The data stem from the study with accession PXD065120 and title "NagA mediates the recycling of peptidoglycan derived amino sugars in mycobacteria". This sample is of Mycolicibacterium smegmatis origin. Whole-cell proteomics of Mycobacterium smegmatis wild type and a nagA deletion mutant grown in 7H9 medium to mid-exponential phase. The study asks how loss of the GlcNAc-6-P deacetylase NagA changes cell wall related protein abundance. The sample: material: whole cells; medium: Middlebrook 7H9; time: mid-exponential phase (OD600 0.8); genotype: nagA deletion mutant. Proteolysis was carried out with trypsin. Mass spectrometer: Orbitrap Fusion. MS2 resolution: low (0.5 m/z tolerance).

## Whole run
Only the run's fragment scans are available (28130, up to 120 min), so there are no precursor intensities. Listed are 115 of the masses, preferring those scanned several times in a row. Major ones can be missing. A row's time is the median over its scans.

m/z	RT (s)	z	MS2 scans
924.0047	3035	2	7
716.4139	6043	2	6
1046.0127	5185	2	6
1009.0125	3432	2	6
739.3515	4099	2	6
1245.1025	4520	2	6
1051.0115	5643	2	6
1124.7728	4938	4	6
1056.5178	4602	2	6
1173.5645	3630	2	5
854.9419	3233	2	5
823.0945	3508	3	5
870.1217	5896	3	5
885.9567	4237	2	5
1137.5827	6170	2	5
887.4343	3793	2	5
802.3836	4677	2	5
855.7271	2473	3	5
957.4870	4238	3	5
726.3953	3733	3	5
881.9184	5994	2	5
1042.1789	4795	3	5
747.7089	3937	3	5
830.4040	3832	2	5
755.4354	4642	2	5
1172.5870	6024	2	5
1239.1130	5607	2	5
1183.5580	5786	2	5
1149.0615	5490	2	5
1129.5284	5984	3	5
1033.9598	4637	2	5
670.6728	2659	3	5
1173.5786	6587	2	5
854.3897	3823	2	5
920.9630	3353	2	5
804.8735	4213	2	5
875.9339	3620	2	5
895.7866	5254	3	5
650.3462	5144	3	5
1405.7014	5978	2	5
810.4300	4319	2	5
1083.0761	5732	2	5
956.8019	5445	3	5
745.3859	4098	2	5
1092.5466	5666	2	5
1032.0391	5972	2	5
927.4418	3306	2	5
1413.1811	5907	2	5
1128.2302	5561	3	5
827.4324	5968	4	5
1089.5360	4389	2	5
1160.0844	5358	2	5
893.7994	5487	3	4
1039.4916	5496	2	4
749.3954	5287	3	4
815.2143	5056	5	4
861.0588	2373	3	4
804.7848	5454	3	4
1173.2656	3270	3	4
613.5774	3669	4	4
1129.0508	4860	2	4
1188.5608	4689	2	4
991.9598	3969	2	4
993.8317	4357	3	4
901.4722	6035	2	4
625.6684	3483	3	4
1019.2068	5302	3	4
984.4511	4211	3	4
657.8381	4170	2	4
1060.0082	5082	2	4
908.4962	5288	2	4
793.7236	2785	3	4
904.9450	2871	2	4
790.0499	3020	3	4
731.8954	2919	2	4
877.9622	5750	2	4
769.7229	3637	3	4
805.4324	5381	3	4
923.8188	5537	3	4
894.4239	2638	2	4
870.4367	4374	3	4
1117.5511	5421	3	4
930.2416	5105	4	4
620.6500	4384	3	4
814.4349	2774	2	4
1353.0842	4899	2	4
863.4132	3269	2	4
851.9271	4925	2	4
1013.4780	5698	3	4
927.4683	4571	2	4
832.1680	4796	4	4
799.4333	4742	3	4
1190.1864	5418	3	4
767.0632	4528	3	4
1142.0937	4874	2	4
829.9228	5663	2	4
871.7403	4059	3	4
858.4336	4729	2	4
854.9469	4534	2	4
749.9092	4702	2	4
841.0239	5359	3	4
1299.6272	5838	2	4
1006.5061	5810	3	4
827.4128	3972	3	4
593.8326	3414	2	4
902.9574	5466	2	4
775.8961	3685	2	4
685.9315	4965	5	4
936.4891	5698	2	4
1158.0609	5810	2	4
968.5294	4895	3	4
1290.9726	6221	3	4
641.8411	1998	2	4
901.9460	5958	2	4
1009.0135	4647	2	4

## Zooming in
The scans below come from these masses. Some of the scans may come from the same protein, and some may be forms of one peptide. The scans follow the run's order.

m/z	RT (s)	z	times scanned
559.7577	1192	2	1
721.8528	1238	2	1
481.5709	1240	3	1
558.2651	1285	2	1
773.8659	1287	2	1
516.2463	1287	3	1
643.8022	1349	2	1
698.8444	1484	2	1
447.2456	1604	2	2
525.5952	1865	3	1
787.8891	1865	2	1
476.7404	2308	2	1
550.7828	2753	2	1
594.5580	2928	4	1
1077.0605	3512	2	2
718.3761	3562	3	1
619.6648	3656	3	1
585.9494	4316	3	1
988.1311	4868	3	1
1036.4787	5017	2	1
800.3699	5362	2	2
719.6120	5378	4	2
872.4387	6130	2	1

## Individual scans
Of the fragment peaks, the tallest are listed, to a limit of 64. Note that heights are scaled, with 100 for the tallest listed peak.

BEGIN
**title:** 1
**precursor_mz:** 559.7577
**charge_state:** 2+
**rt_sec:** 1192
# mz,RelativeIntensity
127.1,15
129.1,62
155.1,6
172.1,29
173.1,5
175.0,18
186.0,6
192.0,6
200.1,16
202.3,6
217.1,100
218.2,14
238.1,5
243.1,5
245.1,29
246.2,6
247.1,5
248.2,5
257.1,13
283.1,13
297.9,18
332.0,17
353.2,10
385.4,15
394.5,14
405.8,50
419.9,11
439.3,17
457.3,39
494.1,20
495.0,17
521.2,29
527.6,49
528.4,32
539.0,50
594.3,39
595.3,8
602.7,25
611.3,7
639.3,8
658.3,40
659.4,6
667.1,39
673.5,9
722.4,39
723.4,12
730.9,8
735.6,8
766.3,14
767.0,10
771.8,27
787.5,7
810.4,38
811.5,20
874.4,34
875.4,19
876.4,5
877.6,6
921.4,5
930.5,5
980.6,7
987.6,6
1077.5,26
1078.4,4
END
Best match: MLSEHGM(ox)AAR
Posterior probability: 0.99
Protein: Coproheme decarboxylase (chdC, A0QW25)
Fragment annotation: 175.0: y1, 217.1: a2, 245.1: b2, 246.2: y2, 332.0: b3, 394.5: y7²⁺, 521.2: y5, 658.3: y6, 659.4: y6 iso1, 787.5: y7, 874.4: y8, 875.4: y8 iso1, 987.6: y9

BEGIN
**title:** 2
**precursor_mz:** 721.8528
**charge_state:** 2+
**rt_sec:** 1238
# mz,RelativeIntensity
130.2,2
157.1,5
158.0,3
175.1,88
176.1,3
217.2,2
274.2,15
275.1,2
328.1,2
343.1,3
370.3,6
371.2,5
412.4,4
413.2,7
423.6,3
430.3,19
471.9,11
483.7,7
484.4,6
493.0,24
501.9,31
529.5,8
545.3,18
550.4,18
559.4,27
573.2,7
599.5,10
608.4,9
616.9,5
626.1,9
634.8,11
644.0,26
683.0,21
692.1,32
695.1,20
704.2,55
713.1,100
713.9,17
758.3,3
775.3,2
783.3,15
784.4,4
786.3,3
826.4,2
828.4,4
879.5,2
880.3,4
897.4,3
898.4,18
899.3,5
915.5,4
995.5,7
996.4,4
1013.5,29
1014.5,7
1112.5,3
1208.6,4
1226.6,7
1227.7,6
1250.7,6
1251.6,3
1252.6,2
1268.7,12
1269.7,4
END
Best match: LPDDARDDDVRR
Posterior probability: 0.99
Protein: Acyl-CoA dehydrogenase FadE36 (fadE36, I7FMQ8)
Fragment annotation: 157.1: y1-H2O, 175.1: y1, 412.4: y3-H2O, 430.3: y3, 493.0: y8-H2O²⁺, 501.9: y8²⁺, 545.3: y4, 550.4: y9-H2O²⁺, 559.4: y9²⁺, 616.9: y10²⁺, 634.8: b11²⁺, 713.1: p-H2O²⁺, 758.3: y6-NH3, 775.3: y6, 783.3: b7, 784.4: b7 iso1, 880.3: b8-H2O, 898.4: b8, 899.3: b8 iso1, 995.5: b9-H2O, 1013.5: b9, 1014.5: b9 iso1, 1112.5: b10, 1250.7: b11-H2O, 1268.7: b11, 1269.7: b11 iso1

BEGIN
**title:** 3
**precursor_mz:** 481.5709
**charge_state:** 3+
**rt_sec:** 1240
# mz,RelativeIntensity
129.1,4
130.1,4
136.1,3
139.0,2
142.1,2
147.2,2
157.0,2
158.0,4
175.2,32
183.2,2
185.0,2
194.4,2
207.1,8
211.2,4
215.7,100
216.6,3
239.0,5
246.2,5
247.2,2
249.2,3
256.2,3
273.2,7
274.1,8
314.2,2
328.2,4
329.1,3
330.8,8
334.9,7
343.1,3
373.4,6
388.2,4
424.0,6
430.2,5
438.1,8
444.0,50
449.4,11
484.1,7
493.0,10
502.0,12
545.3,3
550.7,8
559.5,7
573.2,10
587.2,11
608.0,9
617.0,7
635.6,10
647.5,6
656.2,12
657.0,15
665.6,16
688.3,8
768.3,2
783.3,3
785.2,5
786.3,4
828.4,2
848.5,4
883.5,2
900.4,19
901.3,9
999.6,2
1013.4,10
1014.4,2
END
Same neutral mass as scan 2, at another charge and at about the same time. Recurring here: that scan's b7, b9, y1, y3, y4, y8²⁺, y9²⁺ and y10²⁺.
Best match: LPDDARDDDVRR
Posterior probability: 0.99
Protein: Acyl-CoA dehydrogenase FadE36 (fadE36, I7FMQ8)
Fragment annotation: 175.2: y1, 183.2: a2, 211.2: b2, 215.7: y3²⁺, 330.8: y5²⁺, 388.2: y6²⁺, 430.2: y3, 444.0: y11³⁺, 493.0: y8-H2O²⁺ or y8-NH3²⁺, 502.0: y8²⁺, 545.3: y4, 550.7: y9-H2O²⁺ or y9-NH3²⁺, 559.5: y9²⁺, 608.0: y10-H2O²⁺, 617.0: y10²⁺, 656.2: y11-H2O²⁺, 665.6: y11²⁺, 783.3: b7, 1013.4: b9, 1014.4: b9 iso1

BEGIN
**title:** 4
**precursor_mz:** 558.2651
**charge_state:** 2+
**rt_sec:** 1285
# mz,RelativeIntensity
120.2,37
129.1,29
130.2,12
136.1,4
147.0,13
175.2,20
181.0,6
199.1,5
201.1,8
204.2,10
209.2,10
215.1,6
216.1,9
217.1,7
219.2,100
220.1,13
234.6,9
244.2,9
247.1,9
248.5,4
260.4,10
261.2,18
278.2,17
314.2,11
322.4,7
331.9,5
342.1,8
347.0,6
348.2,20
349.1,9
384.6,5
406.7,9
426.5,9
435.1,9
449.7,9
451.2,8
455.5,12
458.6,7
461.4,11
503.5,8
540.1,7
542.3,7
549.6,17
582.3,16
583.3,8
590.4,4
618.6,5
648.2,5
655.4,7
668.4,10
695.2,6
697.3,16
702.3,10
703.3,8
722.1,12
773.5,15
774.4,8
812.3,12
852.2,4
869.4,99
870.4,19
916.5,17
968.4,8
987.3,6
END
Best match: FVGDDNGHVR
Posterior probability: 0.99
Protein: Glutamate synthase, NADH/nadph, small subunit (MSMEG_3226, A0QXA2)
Fragment annotation: 175.2: y1, 219.2: a2, 247.1: b2, 406.7: y7²⁺, 435.1: y8²⁺, 451.2: y4-NH3, 549.6: p-H2O²⁺, 582.3: y5, 583.3: y5 iso1, 648.2: b6, 697.3: y6, 812.3: y7, 869.4: y8, 870.4: y8 iso1, 968.4: y9

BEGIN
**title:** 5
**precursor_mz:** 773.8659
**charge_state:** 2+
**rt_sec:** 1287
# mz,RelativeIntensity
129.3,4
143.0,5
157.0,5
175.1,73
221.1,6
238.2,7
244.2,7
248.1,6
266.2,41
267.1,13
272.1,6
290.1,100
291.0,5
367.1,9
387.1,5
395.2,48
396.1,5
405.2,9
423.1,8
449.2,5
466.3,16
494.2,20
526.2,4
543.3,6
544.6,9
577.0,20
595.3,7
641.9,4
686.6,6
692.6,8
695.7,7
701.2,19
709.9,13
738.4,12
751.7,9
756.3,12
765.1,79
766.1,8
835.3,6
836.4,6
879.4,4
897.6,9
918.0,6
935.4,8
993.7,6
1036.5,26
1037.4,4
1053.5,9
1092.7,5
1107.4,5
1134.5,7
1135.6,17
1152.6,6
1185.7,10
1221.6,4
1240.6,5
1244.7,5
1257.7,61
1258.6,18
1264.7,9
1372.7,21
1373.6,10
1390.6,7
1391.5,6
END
Best match: AGHEVTVYERDDR
Posterior probability: 0.99
Protein: Glutamate synthase, NADH/nadph, small subunit (MSMEG_3226, A0QXA2)
Fragment annotation: 157.0: y1-H2O, 175.1: y1, 238.2: a3, 248.1: b3-H2O, 266.2: b3, 272.1: y2-H2O, 290.1: y2, 367.1: a4, 387.1: y3-H2O, 395.2: b4, 396.1: b4 iso1, 405.2: y3, 466.3: a5, 494.2: b5, 543.3: y4-H2O, 577.0: y9²⁺, 595.3: b6, 709.9: y11²⁺, 738.4: y12²⁺, 765.1: p-H2O²⁺, 835.3: y6-H2O, 836.4: y6-NH3, 935.4: y7-NH3, 1036.5: y8-NH3, 1037.4: y8-NH3 iso1, 1053.5: y8, 1134.5: y9-H2O, 1135.6: y9-NH3, 1152.6: y9, 1240.6: b11-NH3, 1257.7: b11, 1258.6: b11 iso1, 1264.7: y10-NH3, 1372.7: b12, 1373.6: b12 iso1

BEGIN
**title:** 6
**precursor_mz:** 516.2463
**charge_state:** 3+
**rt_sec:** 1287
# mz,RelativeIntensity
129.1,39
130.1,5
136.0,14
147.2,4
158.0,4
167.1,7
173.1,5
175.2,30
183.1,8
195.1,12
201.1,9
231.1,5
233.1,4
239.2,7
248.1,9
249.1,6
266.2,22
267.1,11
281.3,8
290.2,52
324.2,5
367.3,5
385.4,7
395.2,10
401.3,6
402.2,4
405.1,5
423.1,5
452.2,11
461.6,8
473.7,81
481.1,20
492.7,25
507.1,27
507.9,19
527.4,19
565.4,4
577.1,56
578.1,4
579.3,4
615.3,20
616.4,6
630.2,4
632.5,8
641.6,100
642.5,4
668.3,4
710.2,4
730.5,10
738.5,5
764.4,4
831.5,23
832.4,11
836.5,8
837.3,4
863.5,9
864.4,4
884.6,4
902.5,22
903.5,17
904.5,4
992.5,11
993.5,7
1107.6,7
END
The same neutral mass as scan 5, at another charge and at about the same time. Shared peaks include scan 5's b3, b4, y1, y2, y3, y9²⁺ and y12²⁺.
Best match: AGHEVTVYERDDR
Posterior probability: 0.99
Protein: Glutamate synthase, NADH/nadph, small subunit (MSMEG_3226, A0QXA2)
Fragment annotation: 129.1: b2, 136.0: imm Y, 175.2: y1, 248.1: b3-H2O, 266.2: b3, 281.3: y4²⁺, 290.2: y2, 395.2: b4, 405.1: y3, 473.7: y11³⁺, 492.7: y12³⁺, 527.4: y8²⁺, 577.1: y9²⁺, 641.6: y10²⁺, 738.5: y12²⁺

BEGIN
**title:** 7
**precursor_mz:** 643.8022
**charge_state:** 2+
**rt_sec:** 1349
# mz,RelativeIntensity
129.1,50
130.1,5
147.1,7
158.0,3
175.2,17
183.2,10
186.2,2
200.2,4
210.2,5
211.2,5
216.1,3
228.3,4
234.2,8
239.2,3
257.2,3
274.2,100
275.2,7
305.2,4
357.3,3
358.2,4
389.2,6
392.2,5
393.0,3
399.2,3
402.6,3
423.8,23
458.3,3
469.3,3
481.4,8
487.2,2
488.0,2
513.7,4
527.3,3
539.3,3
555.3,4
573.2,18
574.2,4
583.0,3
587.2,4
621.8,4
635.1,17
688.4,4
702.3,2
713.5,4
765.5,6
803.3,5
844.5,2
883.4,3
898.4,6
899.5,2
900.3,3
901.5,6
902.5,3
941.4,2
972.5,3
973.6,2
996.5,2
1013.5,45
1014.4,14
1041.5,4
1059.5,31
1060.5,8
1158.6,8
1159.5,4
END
Against scan 3, this peptide measures about 156.10 Da lighter. The peaks in common include that scan's b2, b9 and y1. Moved by the same mass, divided by the ion's charge: scan 3's y3 to 274.2 (y2 here), y4 to 389.2 (y3 here), y8²⁺ to 423.8 (y7²⁺ here), y9²⁺ to 481.4 (y8²⁺ here).
Best match: LPDDARDDDVR
Posterior probability: 0.99
Protein: Acyl-CoA dehydrogenase FadE36 (fadE36, I7FMQ8)
Fragment annotation: 158.0: y1-NH3, 175.2: y1, 183.2: a2, 211.2: b2, 257.2: y2-NH3, 274.2: y2, 389.2: y3, 423.8: y7²⁺, 481.4: y8²⁺, 487.2: y4-NH3, 635.1: p-H2O²⁺, 765.5: b7-H2O, 898.4: b8, 899.5: b8 iso1, 996.5: b9-NH3, 1013.5: b9, 1014.4: b9 iso1, 1059.5: y9-NH3, 1060.5: y9-NH3 iso1

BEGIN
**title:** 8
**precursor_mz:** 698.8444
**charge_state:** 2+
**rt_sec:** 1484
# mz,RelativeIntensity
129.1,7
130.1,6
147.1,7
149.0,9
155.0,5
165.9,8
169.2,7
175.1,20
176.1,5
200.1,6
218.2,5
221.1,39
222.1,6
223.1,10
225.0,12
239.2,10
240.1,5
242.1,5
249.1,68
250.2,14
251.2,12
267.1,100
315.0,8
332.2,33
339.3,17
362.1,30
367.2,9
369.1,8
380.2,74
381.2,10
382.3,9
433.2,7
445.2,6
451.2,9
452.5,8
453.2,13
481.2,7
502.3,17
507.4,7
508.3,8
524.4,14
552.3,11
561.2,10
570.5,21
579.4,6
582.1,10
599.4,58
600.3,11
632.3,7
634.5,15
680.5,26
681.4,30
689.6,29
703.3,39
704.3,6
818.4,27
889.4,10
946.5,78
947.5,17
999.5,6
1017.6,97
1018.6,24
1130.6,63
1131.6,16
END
Best match: EHLAGADAAGVTER
Posterior probability: 0.99
Protein: Mycothiol-dependent maleylpyruvate isomerase metal-binding domain-containing protein (MSMEI_5527, I7G8I6)
Fragment annotation: 175.1: y1, 239.2: a2, 249.1: b2-H2O, 267.1: b2, 362.1: b3-H2O, 380.2: b3, 381.2: b3 iso1, 433.2: b4-H2O, 445.2: y9²⁺, 451.2: b4, 508.3: b5, 561.2: y5 or b6-H2O, 579.4: b6, 632.3: y6, 634.5: y13²⁺, 703.3: y7, 704.3: y7 iso1, 818.4: y8, 889.4: y9, 946.5: y10, 947.5: y10 iso1, 999.5: y11-H2O, 1017.6: y11, 1018.6: y11 iso1, 1130.6: y12, 1131.6: y12 iso1

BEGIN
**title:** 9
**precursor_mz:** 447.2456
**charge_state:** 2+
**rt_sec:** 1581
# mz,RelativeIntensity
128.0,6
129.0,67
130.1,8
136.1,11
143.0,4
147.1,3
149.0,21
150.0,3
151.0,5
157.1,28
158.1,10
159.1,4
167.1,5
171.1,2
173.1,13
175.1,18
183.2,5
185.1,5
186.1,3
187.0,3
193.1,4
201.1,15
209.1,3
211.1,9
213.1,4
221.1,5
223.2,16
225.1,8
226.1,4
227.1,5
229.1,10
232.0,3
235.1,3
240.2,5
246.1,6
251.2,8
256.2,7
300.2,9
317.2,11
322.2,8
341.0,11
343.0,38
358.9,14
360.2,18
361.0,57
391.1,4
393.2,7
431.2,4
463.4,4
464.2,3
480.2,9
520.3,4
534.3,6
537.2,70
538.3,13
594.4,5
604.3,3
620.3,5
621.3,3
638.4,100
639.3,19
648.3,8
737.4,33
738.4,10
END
Best match: GVVTGYAAR
Posterior probability: 0.99
Protein: Leucine-responsive regulatory protein (MSMEG_1763, A0QT97)
Fragment annotation: 129.0: a2, 136.1: imm Y, 157.1: b2, 175.1: y1, 229.1: y2-NH3, 246.1: y2, 256.2: b3, 300.2: y3-NH3, 317.2: y3, 480.2: y4, 520.3: y5-NH3, 537.2: y5, 538.3: y5 iso1, 638.4: y6, 639.3: y6 iso1, 648.3: b7, 737.4: y7, 738.4: y7 iso1

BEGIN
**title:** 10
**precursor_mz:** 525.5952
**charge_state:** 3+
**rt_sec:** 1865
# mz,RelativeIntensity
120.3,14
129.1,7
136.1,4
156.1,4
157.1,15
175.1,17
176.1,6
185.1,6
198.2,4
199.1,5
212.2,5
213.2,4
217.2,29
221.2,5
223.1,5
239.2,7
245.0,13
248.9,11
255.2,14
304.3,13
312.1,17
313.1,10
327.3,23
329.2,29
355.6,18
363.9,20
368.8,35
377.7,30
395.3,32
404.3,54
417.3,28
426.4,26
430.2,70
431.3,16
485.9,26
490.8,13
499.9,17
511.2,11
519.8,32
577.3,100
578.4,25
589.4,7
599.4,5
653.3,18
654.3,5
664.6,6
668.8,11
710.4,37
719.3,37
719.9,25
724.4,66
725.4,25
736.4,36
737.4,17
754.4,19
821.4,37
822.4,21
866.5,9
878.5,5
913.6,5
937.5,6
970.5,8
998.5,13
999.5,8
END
Best match: HTREETPFFTGPR
Posterior probability: 0.99
Protein: Coproheme decarboxylase (chdC, A0QW25)
Fragment annotation: 157.1: y1-H2O, 175.1: y1, 198.2: b3²⁺, 221.2: b2-H2O, 239.2: b2, 255.2: y2-NH3, 312.1: y3-NH3, 327.3: b5²⁺, 329.2: y3, 368.8: b6-H2O²⁺, 377.7: b6²⁺, 395.3: b3, 417.3: b7-H2O²⁺, 426.4: b7²⁺, 430.2: y4, 431.3: y4 iso1, 490.8: b8-H2O²⁺, 499.9: b8²⁺, 519.8: p-H2O³⁺, 577.3: y5, 578.4: y5 iso1, 653.3: b5, 654.3: b5 iso1, 668.8: y11²⁺, 710.4: y12-H2O²⁺, 719.3: y12²⁺, 724.4: y6, 725.4: y6 iso1, 754.4: b6, 821.4: y7, 822.4: y7 iso1, 998.5: b8, 999.5: b8 iso1

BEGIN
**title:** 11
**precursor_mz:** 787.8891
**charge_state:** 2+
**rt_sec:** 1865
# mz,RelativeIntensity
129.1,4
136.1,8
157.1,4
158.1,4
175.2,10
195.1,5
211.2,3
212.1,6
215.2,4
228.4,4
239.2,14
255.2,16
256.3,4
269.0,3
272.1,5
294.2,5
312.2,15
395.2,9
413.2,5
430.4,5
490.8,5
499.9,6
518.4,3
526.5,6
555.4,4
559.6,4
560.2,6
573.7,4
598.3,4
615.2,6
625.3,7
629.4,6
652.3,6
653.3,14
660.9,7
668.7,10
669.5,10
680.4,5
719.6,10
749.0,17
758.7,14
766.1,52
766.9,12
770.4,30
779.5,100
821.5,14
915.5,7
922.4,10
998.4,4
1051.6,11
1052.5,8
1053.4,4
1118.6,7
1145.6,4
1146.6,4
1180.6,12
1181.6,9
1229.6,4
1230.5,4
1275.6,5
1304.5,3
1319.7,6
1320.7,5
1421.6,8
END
Same neutral mass as scan 10, at another charge and at about the same time. The peaks in common include scan 10's b3, b5, b8, y1, y4, y7, y11²⁺ and y12²⁺.
Best match: HTREETPFFTGPR
Posterior probability: 0.99
Protein: Coproheme decarboxylase (chdC, A0QW25)
Fragment annotation: 157.1: y1-H2O, 158.1: y1-NH3, 175.2: y1, 211.2: a2, 239.2: b2, 255.2: y2-NH3, 272.1: y2, 312.2: y3-NH3, 395.2: b3, 413.2: y4-NH3, 430.4: y4, 526.5: y9²⁺, 560.2: y5-NH3, 625.3: a5, 653.3: b5, 668.7: y11²⁺, 719.6: y12²⁺, 821.5: y7, 922.4: y8, 998.4: b8, 1051.6: y9, 1052.5: y9 iso1, 1145.6: b9, 1180.6: y10, 1181.6: y10 iso1, 1229.6: b10-NH3, 1275.6: a11, 1319.7: y11-NH3, 1320.7: y11-NH3 iso1

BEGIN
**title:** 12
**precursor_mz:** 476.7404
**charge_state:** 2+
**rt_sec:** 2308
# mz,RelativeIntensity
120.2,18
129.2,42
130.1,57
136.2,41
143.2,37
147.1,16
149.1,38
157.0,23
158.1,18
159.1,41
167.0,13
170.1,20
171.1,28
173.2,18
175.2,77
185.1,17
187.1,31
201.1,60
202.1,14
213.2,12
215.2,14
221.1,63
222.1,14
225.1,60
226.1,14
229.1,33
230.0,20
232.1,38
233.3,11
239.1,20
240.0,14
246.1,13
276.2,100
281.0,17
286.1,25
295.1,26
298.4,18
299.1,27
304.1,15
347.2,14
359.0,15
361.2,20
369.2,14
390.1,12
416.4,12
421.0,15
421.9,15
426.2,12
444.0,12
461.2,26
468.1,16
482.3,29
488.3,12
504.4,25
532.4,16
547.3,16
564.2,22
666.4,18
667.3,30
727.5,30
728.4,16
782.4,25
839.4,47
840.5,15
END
Best match: LGDYLDTR
Posterior probability: 0.99
Protein: Mycothiol-dependent maleylpyruvate isomerase metal-binding domain-containing protein (MSMEI_5527, I7G8I6)
Fragment annotation: 136.2: imm Y, 143.2: a2, 171.1: b2, 175.2: y1, 276.2: y2, 286.1: b3, 504.4: y4, 667.3: y5, 782.4: y6, 839.4: y7, 840.5: y7 iso1

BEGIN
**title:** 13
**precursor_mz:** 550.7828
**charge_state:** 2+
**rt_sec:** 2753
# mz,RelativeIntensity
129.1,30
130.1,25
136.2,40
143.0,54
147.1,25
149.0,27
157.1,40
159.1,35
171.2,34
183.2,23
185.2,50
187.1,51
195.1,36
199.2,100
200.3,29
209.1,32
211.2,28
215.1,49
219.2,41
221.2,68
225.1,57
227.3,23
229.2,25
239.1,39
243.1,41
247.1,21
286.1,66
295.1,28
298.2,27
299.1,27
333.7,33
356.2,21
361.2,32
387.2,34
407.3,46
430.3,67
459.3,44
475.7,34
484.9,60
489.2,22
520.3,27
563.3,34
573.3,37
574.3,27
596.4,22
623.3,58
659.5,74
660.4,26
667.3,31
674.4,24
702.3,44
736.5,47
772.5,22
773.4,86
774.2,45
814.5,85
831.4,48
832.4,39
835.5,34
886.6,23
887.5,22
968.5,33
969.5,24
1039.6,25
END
Best match: VDLPISDGER
Posterior probability: 0.99
Protein: Transmembrane protein (MSMEI_0821, I7G2I0)
Fragment annotation: 157.1: y1-H2O, 187.1: a2, 215.1: b2, 361.2: y3, 387.2: y7²⁺, 407.3: b4-H2O, 520.3: b5-H2O, 563.3: y5, 773.4: y7, 774.2: y7 iso1, 886.6: y8

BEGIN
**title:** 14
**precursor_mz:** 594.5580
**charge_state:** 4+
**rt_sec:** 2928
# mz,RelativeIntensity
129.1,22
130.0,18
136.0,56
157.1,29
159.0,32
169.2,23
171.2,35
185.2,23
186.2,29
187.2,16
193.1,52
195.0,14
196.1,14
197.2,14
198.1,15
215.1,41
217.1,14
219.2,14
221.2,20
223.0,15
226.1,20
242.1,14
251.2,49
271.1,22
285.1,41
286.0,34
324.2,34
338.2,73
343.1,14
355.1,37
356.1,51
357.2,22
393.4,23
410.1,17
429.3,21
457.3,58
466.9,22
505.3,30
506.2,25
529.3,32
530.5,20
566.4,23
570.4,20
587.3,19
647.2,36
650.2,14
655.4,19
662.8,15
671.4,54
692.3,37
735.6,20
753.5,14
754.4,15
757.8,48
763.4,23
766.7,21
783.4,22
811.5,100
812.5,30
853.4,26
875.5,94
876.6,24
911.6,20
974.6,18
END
Best match: LHAALADAVPPQSGTSIVHGDYR
Posterior probability: 0.90
Protein: Acyl-CoA dehydrogenase FadE36 (fadE36, I7FMQ8)
Fragment annotation: 136.0: imm Y, 157.1: y1-H2O, 251.2: b2, 324.2: y5²⁺, 338.2: y2, 393.4: b4, 529.3: b11²⁺, 647.2: y5, 692.3: b7, 757.8: y14²⁺, 763.4: b8

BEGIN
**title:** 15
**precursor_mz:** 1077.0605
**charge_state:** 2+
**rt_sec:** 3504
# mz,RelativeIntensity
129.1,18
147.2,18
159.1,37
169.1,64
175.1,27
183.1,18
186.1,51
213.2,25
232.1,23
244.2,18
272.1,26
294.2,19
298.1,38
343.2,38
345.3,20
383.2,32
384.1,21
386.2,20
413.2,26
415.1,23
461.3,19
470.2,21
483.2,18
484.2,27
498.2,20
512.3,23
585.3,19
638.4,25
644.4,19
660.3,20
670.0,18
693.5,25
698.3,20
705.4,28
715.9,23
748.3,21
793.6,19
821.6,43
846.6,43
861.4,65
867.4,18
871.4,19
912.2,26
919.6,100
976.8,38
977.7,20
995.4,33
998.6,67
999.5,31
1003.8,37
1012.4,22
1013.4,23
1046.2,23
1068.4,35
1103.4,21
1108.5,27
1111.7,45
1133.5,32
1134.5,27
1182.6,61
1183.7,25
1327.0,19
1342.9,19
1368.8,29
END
Best match: ISDPVWSSVALHRPAEFNK
Posterior probability: 0.99
Protein: Coproheme decarboxylase (chdC, A0QW25)
Fragment annotation: 129.1: y1-H2O, 147.2: y1, 159.1: imm W, 183.1: b2-H2O, 244.2: y2-NH3, 298.1: b3-H2O, 413.2: b4, 484.2: a5, 512.3: b5, 698.3: b6, 705.4: y6, 821.6: y14²⁺, 861.4: y7, 919.6: y16²⁺, 998.6: y8, 999.5: y8 iso1, 1068.4: p-H2O²⁺, 1111.7: y9, 1182.6: y10, 1183.7: y10 iso1, 1368.8: y12

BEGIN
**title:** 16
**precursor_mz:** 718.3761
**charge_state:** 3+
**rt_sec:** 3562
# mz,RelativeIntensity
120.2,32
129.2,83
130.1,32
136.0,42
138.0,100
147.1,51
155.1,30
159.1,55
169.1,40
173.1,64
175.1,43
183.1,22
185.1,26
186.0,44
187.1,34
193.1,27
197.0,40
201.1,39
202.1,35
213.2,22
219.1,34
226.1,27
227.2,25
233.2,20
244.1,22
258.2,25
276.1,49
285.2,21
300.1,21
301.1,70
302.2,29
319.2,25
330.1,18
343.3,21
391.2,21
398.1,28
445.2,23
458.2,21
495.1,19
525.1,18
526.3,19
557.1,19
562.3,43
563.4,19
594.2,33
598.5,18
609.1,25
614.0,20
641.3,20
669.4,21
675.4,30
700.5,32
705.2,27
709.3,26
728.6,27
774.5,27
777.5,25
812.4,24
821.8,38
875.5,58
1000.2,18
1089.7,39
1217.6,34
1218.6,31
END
The same neutral mass as scan 15, in a different charge state. The peaks in common include that scan's y1, y6 and y14²⁺.
Best match: ISDPVWSSVALHRPAEFNK
Posterior probability: 0.90
Protein: Coproheme decarboxylase (chdC, A0QW25)
Fragment annotation: 120.2: imm F, 129.2: y1-H2O, 147.1: y1, 159.1: imm W, 173.1: a2, 183.1: b2-H2O, 201.1: b2, 244.1: y2-NH3, 391.2: y3-NH3, 641.3: y11²⁺, 705.2: y6, 728.6: y13²⁺, 812.4: y14-H2O²⁺, 821.8: y14²⁺

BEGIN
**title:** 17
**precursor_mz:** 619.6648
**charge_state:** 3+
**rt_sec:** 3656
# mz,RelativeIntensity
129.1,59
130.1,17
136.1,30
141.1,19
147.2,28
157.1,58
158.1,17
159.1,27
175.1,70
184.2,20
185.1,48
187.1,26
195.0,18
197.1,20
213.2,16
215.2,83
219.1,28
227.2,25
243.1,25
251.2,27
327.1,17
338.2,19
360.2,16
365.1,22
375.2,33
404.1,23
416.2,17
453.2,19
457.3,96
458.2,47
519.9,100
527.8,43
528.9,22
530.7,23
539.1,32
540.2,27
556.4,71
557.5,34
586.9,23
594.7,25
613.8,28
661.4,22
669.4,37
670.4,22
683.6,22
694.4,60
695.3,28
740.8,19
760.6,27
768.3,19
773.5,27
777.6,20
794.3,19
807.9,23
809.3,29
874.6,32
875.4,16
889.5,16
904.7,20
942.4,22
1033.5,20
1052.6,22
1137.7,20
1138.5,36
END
Best match: ELAGVHLAMEHLVPANR
Posterior probability: 0.99
Protein: Glutamate synthase, NADH/nadph, small subunit (MSMEG_3226, A0QXA2)
Fragment annotation: 157.1: y1-H2O, 175.1: y1, 215.2: a2, 243.1: b2, 360.2: y3, 457.3: y4, 539.1: y15³⁺, 556.4: y5, 557.5: y5 iso1, 594.7: b11²⁺, 613.8: p-H2O³⁺, 669.4: y6, 694.4: y12²⁺, 773.5: b8-H2O, 807.9: y15²⁺, 1033.5: b10-H2O, 1137.7: y10

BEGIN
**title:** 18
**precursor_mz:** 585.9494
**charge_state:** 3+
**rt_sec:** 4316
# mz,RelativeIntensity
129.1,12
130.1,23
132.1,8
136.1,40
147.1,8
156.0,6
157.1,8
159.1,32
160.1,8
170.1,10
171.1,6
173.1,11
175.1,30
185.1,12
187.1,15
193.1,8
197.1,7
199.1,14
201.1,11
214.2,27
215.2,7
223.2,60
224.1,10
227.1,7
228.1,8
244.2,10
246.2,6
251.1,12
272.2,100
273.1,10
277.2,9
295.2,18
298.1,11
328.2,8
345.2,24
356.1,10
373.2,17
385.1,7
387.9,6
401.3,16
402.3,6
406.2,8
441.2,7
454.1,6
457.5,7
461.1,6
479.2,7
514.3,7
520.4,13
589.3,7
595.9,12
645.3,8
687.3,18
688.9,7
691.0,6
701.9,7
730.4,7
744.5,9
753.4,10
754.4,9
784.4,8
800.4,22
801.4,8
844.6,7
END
Best match: SYEWYLLPDEERR
Posterior probability: 0.99
Protein: Coproheme decarboxylase (chdC, A0QW25)
Fragment annotation: 136.1: imm Y, 157.1: y1-H2O, 159.1: imm W, 175.1: y1, 223.2: a2, 251.1: b2, 295.2: y4²⁺, 401.3: y6²⁺, 514.3: y8²⁺, 589.3: y4, 595.9: y9²⁺, 687.3: y5-NH3, 688.9: y10²⁺, 753.4: y11²⁺

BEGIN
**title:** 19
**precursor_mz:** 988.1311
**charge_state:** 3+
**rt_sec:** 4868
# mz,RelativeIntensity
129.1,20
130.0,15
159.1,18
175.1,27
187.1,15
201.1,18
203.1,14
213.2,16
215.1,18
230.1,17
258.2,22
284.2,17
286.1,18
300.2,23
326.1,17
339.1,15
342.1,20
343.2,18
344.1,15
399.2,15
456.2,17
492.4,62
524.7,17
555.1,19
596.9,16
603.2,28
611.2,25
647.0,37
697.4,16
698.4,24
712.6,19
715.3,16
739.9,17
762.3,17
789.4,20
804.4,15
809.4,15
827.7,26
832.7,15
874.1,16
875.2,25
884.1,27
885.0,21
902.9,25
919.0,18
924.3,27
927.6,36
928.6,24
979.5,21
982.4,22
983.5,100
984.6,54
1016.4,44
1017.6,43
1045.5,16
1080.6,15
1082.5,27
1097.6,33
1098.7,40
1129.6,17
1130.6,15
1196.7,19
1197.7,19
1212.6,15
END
Best match: NPMFGHIHTDAAWSSDLVPPADELADR
Posterior probability: 0.90
Protein: Acyl-CoA dehydrogenase FadE36 (fadE36, I7FMQ8)
Fragment annotation: 159.1: imm W, 175.1: y1, 326.1: b3-NH3, 399.2: b7²⁺, 456.2: y4-H2O, 492.4: y9²⁺, 603.2: y5, 611.2: b11²⁺, 647.0: b12²⁺, 739.9: b13²⁺, 789.4: y7, 874.1: y24³⁺, 982.4: p-H2O³⁺, 983.5: y9, 984.6: y9 iso1, 1082.5: y10

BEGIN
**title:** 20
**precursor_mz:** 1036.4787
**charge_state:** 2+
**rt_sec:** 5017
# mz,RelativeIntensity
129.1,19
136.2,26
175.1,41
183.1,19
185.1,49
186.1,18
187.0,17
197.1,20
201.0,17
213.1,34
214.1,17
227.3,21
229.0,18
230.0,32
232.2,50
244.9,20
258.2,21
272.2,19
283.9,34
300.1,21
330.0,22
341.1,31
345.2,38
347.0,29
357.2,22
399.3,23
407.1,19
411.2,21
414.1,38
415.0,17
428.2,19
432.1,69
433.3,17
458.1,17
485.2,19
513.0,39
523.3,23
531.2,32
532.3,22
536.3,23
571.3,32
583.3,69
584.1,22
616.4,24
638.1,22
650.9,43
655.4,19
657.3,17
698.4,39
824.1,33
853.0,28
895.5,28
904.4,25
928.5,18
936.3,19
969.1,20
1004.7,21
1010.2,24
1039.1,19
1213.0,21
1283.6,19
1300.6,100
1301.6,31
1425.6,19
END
Best match: NDDSVLGAPFQMVDHVDGR
Posterior probability: 0.99
Protein: Acyl-CoA dehydrogenase FadE36 (fadE36, I7FMQ8)
Fragment annotation: 175.1: y1, 213.1: b2-NH3, 230.0: b2, 232.2: y2, 345.2: b3, 347.0: y3, 414.1: b4-H2O, 428.2: y4-H2O, 432.1: b4, 433.3: b4 iso1, 531.2: b5, 583.3: y5, 584.1: y5 iso1, 616.4: a6, 650.9: y11²⁺, 698.4: y6, 928.5: y8, 1283.6: y11-NH3, 1300.6: y11, 1301.6: y11 iso1

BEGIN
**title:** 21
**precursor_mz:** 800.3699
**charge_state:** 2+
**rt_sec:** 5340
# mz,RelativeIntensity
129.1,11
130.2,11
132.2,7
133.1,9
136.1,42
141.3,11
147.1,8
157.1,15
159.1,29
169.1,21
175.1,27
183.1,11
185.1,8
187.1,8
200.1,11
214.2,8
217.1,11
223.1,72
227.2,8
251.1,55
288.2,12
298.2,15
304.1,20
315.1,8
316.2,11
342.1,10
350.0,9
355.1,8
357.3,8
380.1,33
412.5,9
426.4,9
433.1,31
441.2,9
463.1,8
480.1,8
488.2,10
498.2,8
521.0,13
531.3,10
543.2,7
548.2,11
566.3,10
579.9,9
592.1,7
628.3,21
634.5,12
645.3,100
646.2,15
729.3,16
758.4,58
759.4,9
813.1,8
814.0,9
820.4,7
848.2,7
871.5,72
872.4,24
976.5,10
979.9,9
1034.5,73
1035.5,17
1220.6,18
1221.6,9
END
Against scan 18, the neutral mass is about 156.10 Da lighter. Recurring here: scan 18's b2 and y1. Moved by the same mass: scan 18's y4 to 433.1 (y3 here).
Best match: SYEWYLLPDEER
Posterior probability: 0.99
Protein: Coproheme decarboxylase (chdC, A0QW25)
Fragment annotation: 136.1: imm Y, 157.1: y1-H2O, 159.1: imm W, 175.1: y1, 223.1: a2, 251.1: b2, 304.1: y2, 380.1: b3, 433.1: y3, 531.3: y4-NH3, 548.2: y4 or b4-H2O, 566.3: b4, 628.3: y5-NH3, 645.3: y5, 646.2: y5 iso1, 729.3: b5, 758.4: y6, 759.4: y6 iso1, 871.5: y7, 872.4: y7 iso1, 1034.5: y8, 1035.5: y8 iso1, 1220.6: y9, 1221.6: y9 iso1

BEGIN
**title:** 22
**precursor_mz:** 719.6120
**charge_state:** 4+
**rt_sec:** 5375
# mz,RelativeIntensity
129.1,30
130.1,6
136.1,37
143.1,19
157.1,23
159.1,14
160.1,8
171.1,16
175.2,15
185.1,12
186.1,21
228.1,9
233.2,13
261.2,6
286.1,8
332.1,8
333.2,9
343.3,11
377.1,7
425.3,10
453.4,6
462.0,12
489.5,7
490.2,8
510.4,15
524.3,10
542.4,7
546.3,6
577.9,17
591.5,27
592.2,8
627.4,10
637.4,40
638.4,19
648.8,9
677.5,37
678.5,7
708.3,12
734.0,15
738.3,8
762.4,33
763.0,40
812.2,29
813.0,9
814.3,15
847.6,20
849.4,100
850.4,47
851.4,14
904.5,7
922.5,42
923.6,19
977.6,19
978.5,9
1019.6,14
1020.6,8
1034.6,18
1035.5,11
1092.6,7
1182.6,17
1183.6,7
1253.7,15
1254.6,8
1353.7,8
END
Best match: ALSDLHAVDPYAVGLGDFGKPDGYLER
Posterior probability: 0.99
Protein: Acyl-CoA dehydrogenase FadE36 (fadE36, I7FMQ8)
Fragment annotation: 136.1: imm Y, 157.1: a2 or y1-H2O, 175.2: y1, 185.1: b2, 286.1: y2-H2O, 425.3: y7²⁺, 462.0: b9²⁺, 510.4: b10²⁺, 591.5: y10²⁺, 627.4: b12²⁺, 637.4: y5 or b6, 648.8: y11²⁺, 708.3: b7, 734.0: y13²⁺, 762.4: y14²⁺ or b15²⁺, 812.2: y15²⁺, 847.6: y16²⁺, 849.4: y7, 850.4: y7 iso1, 904.5: b9-H2O, 922.5: b9, 923.6: b9 iso1, 977.6: y8, 978.5: y8 iso1, 1019.6: b10, 1020.6: b10 iso1, 1034.6: y9, 1035.5: y9 iso1, 1182.6: b11, 1183.6: b11 iso1, 1253.7: b12, 1254.6: b12 iso1, 1353.7: y12

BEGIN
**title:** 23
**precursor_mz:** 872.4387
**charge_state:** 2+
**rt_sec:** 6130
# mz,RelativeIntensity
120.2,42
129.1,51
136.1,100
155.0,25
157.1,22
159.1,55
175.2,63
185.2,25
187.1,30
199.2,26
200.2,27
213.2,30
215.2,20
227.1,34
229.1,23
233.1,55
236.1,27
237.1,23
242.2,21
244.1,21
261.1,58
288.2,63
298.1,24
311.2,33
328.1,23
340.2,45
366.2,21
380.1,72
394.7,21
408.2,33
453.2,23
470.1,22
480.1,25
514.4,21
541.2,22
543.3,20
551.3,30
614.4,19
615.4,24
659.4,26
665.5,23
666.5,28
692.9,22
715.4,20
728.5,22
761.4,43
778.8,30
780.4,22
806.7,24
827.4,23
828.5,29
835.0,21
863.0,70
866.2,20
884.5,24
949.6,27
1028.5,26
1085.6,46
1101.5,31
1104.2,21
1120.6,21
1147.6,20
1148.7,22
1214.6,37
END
Best match: ALPTFEGPGLGDWDLR
Posterior probability: 0.90
Protein: Mycothiol-dependent maleylpyruvate isomerase metal-binding domain-containing protein (MSMEI_5527, I7G8I6)
Fragment annotation: 120.2: imm F, 157.1: a2 or y1-H2O, 159.1: imm W, 175.2: y1, 185.2: b2, 288.2: y2, 543.3: y10²⁺, 659.4: b6, 761.4: y6, 780.4: y14²⁺, 1028.5: y9, 1085.6: y10, 1214.6: y11

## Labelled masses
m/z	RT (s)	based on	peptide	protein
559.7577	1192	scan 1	MLSEHGM(ox)AAR	chdC
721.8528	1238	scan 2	LPDDARDDDVRR	fadE36
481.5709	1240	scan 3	LPDDARDDDVRR	fadE36
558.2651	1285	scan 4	FVGDDNGHVR	Glutamate synthase, NADH/nadph, small subunit (A0QXA2)
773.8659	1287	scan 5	AGHEVTVYERDDR	Glutamate synthase, NADH/nadph, small subunit (A0QXA2)
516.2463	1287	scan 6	AGHEVTVYERDDR	Glutamate synthase, NADH/nadph, small subunit (A0QXA2)
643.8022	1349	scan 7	LPDDARDDDVR	fadE36
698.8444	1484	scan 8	EHLAGADAAGVTER	Mycothiol-dependent maleylpyruvate isomerase metal-binding domain-containing protein (I7G8I6)
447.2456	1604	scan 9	GVVTGYAAR	Leucine-responsive regulatory protein (A0QT97)
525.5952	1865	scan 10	HTREETPFFTGPR	chdC
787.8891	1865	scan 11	HTREETPFFTGPR	chdC
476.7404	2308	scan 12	LGDYLDTR	Mycothiol-dependent maleylpyruvate isomerase metal-binding domain-containing protein (I7G8I6)
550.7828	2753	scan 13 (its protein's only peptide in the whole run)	VDLPISDGER	Transmembrane protein (I7G2I0) (rests on one peptide)
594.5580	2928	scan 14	LHAALADAVPPQSGTSIVHGDYR	fadE36
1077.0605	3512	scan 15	ISDPVWSSVALHRPAEFNK	chdC
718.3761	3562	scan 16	ISDPVWSSVALHRPAEFNK	chdC
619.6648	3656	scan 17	ELAGVHLAMEHLVPANR	Glutamate synthase, NADH/nadph, small subunit (A0QXA2)
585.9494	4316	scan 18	SYEWYLLPDEERR	chdC
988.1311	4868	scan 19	NPMFGHIHTDAAWSSDLVPPADELADR	fadE36
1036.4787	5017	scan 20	NDDSVLGAPFQMVDHVDGR	fadE36
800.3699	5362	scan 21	SYEWYLLPDEER	chdC
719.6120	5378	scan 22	ALSDLHAVDPYAVGLGDFGKPDGYLER	fadE36
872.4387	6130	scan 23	ALPTFEGPGLGDWDLR	Mycothiol-dependent maleylpyruvate isomerase metal-binding domain-containing protein (I7G8I6)

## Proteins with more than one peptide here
- Scans 1, 10, 11, 15, 16, 18 and 21: 5 peptides of Coproheme decarboxylase (chdC, A0QW25). These scans cover residues 96-114, 138-150, 152-161 and 208-220 of its 231 residues.
- Scans 2, 3, 7, 14, 19, 20 and 22: 6 peptides of Acyl-CoA dehydrogenase FadE36 (fadE36, I7FMQ8). These scans cover residues 92-110, 137-163, 177-211 and 251-277 of its 337 residues.
- Scans 4, 5, 6 and 17: 3 peptides of Glutamate synthase, NADH/nadph, small subunit (MSMEG_3226, A0QXA2). These scans cover residues 176-188, 261-277 and 366-375 of its 500 residues.
- Scans 8, 12 and 23: 3 peptides of Mycothiol-dependent maleylpyruvate isomerase metal-binding domain-containing protein (MSMEI_5527, I7G8I6). These scans cover residues 19-34, 72-85 and 130-137 of its 200 residues.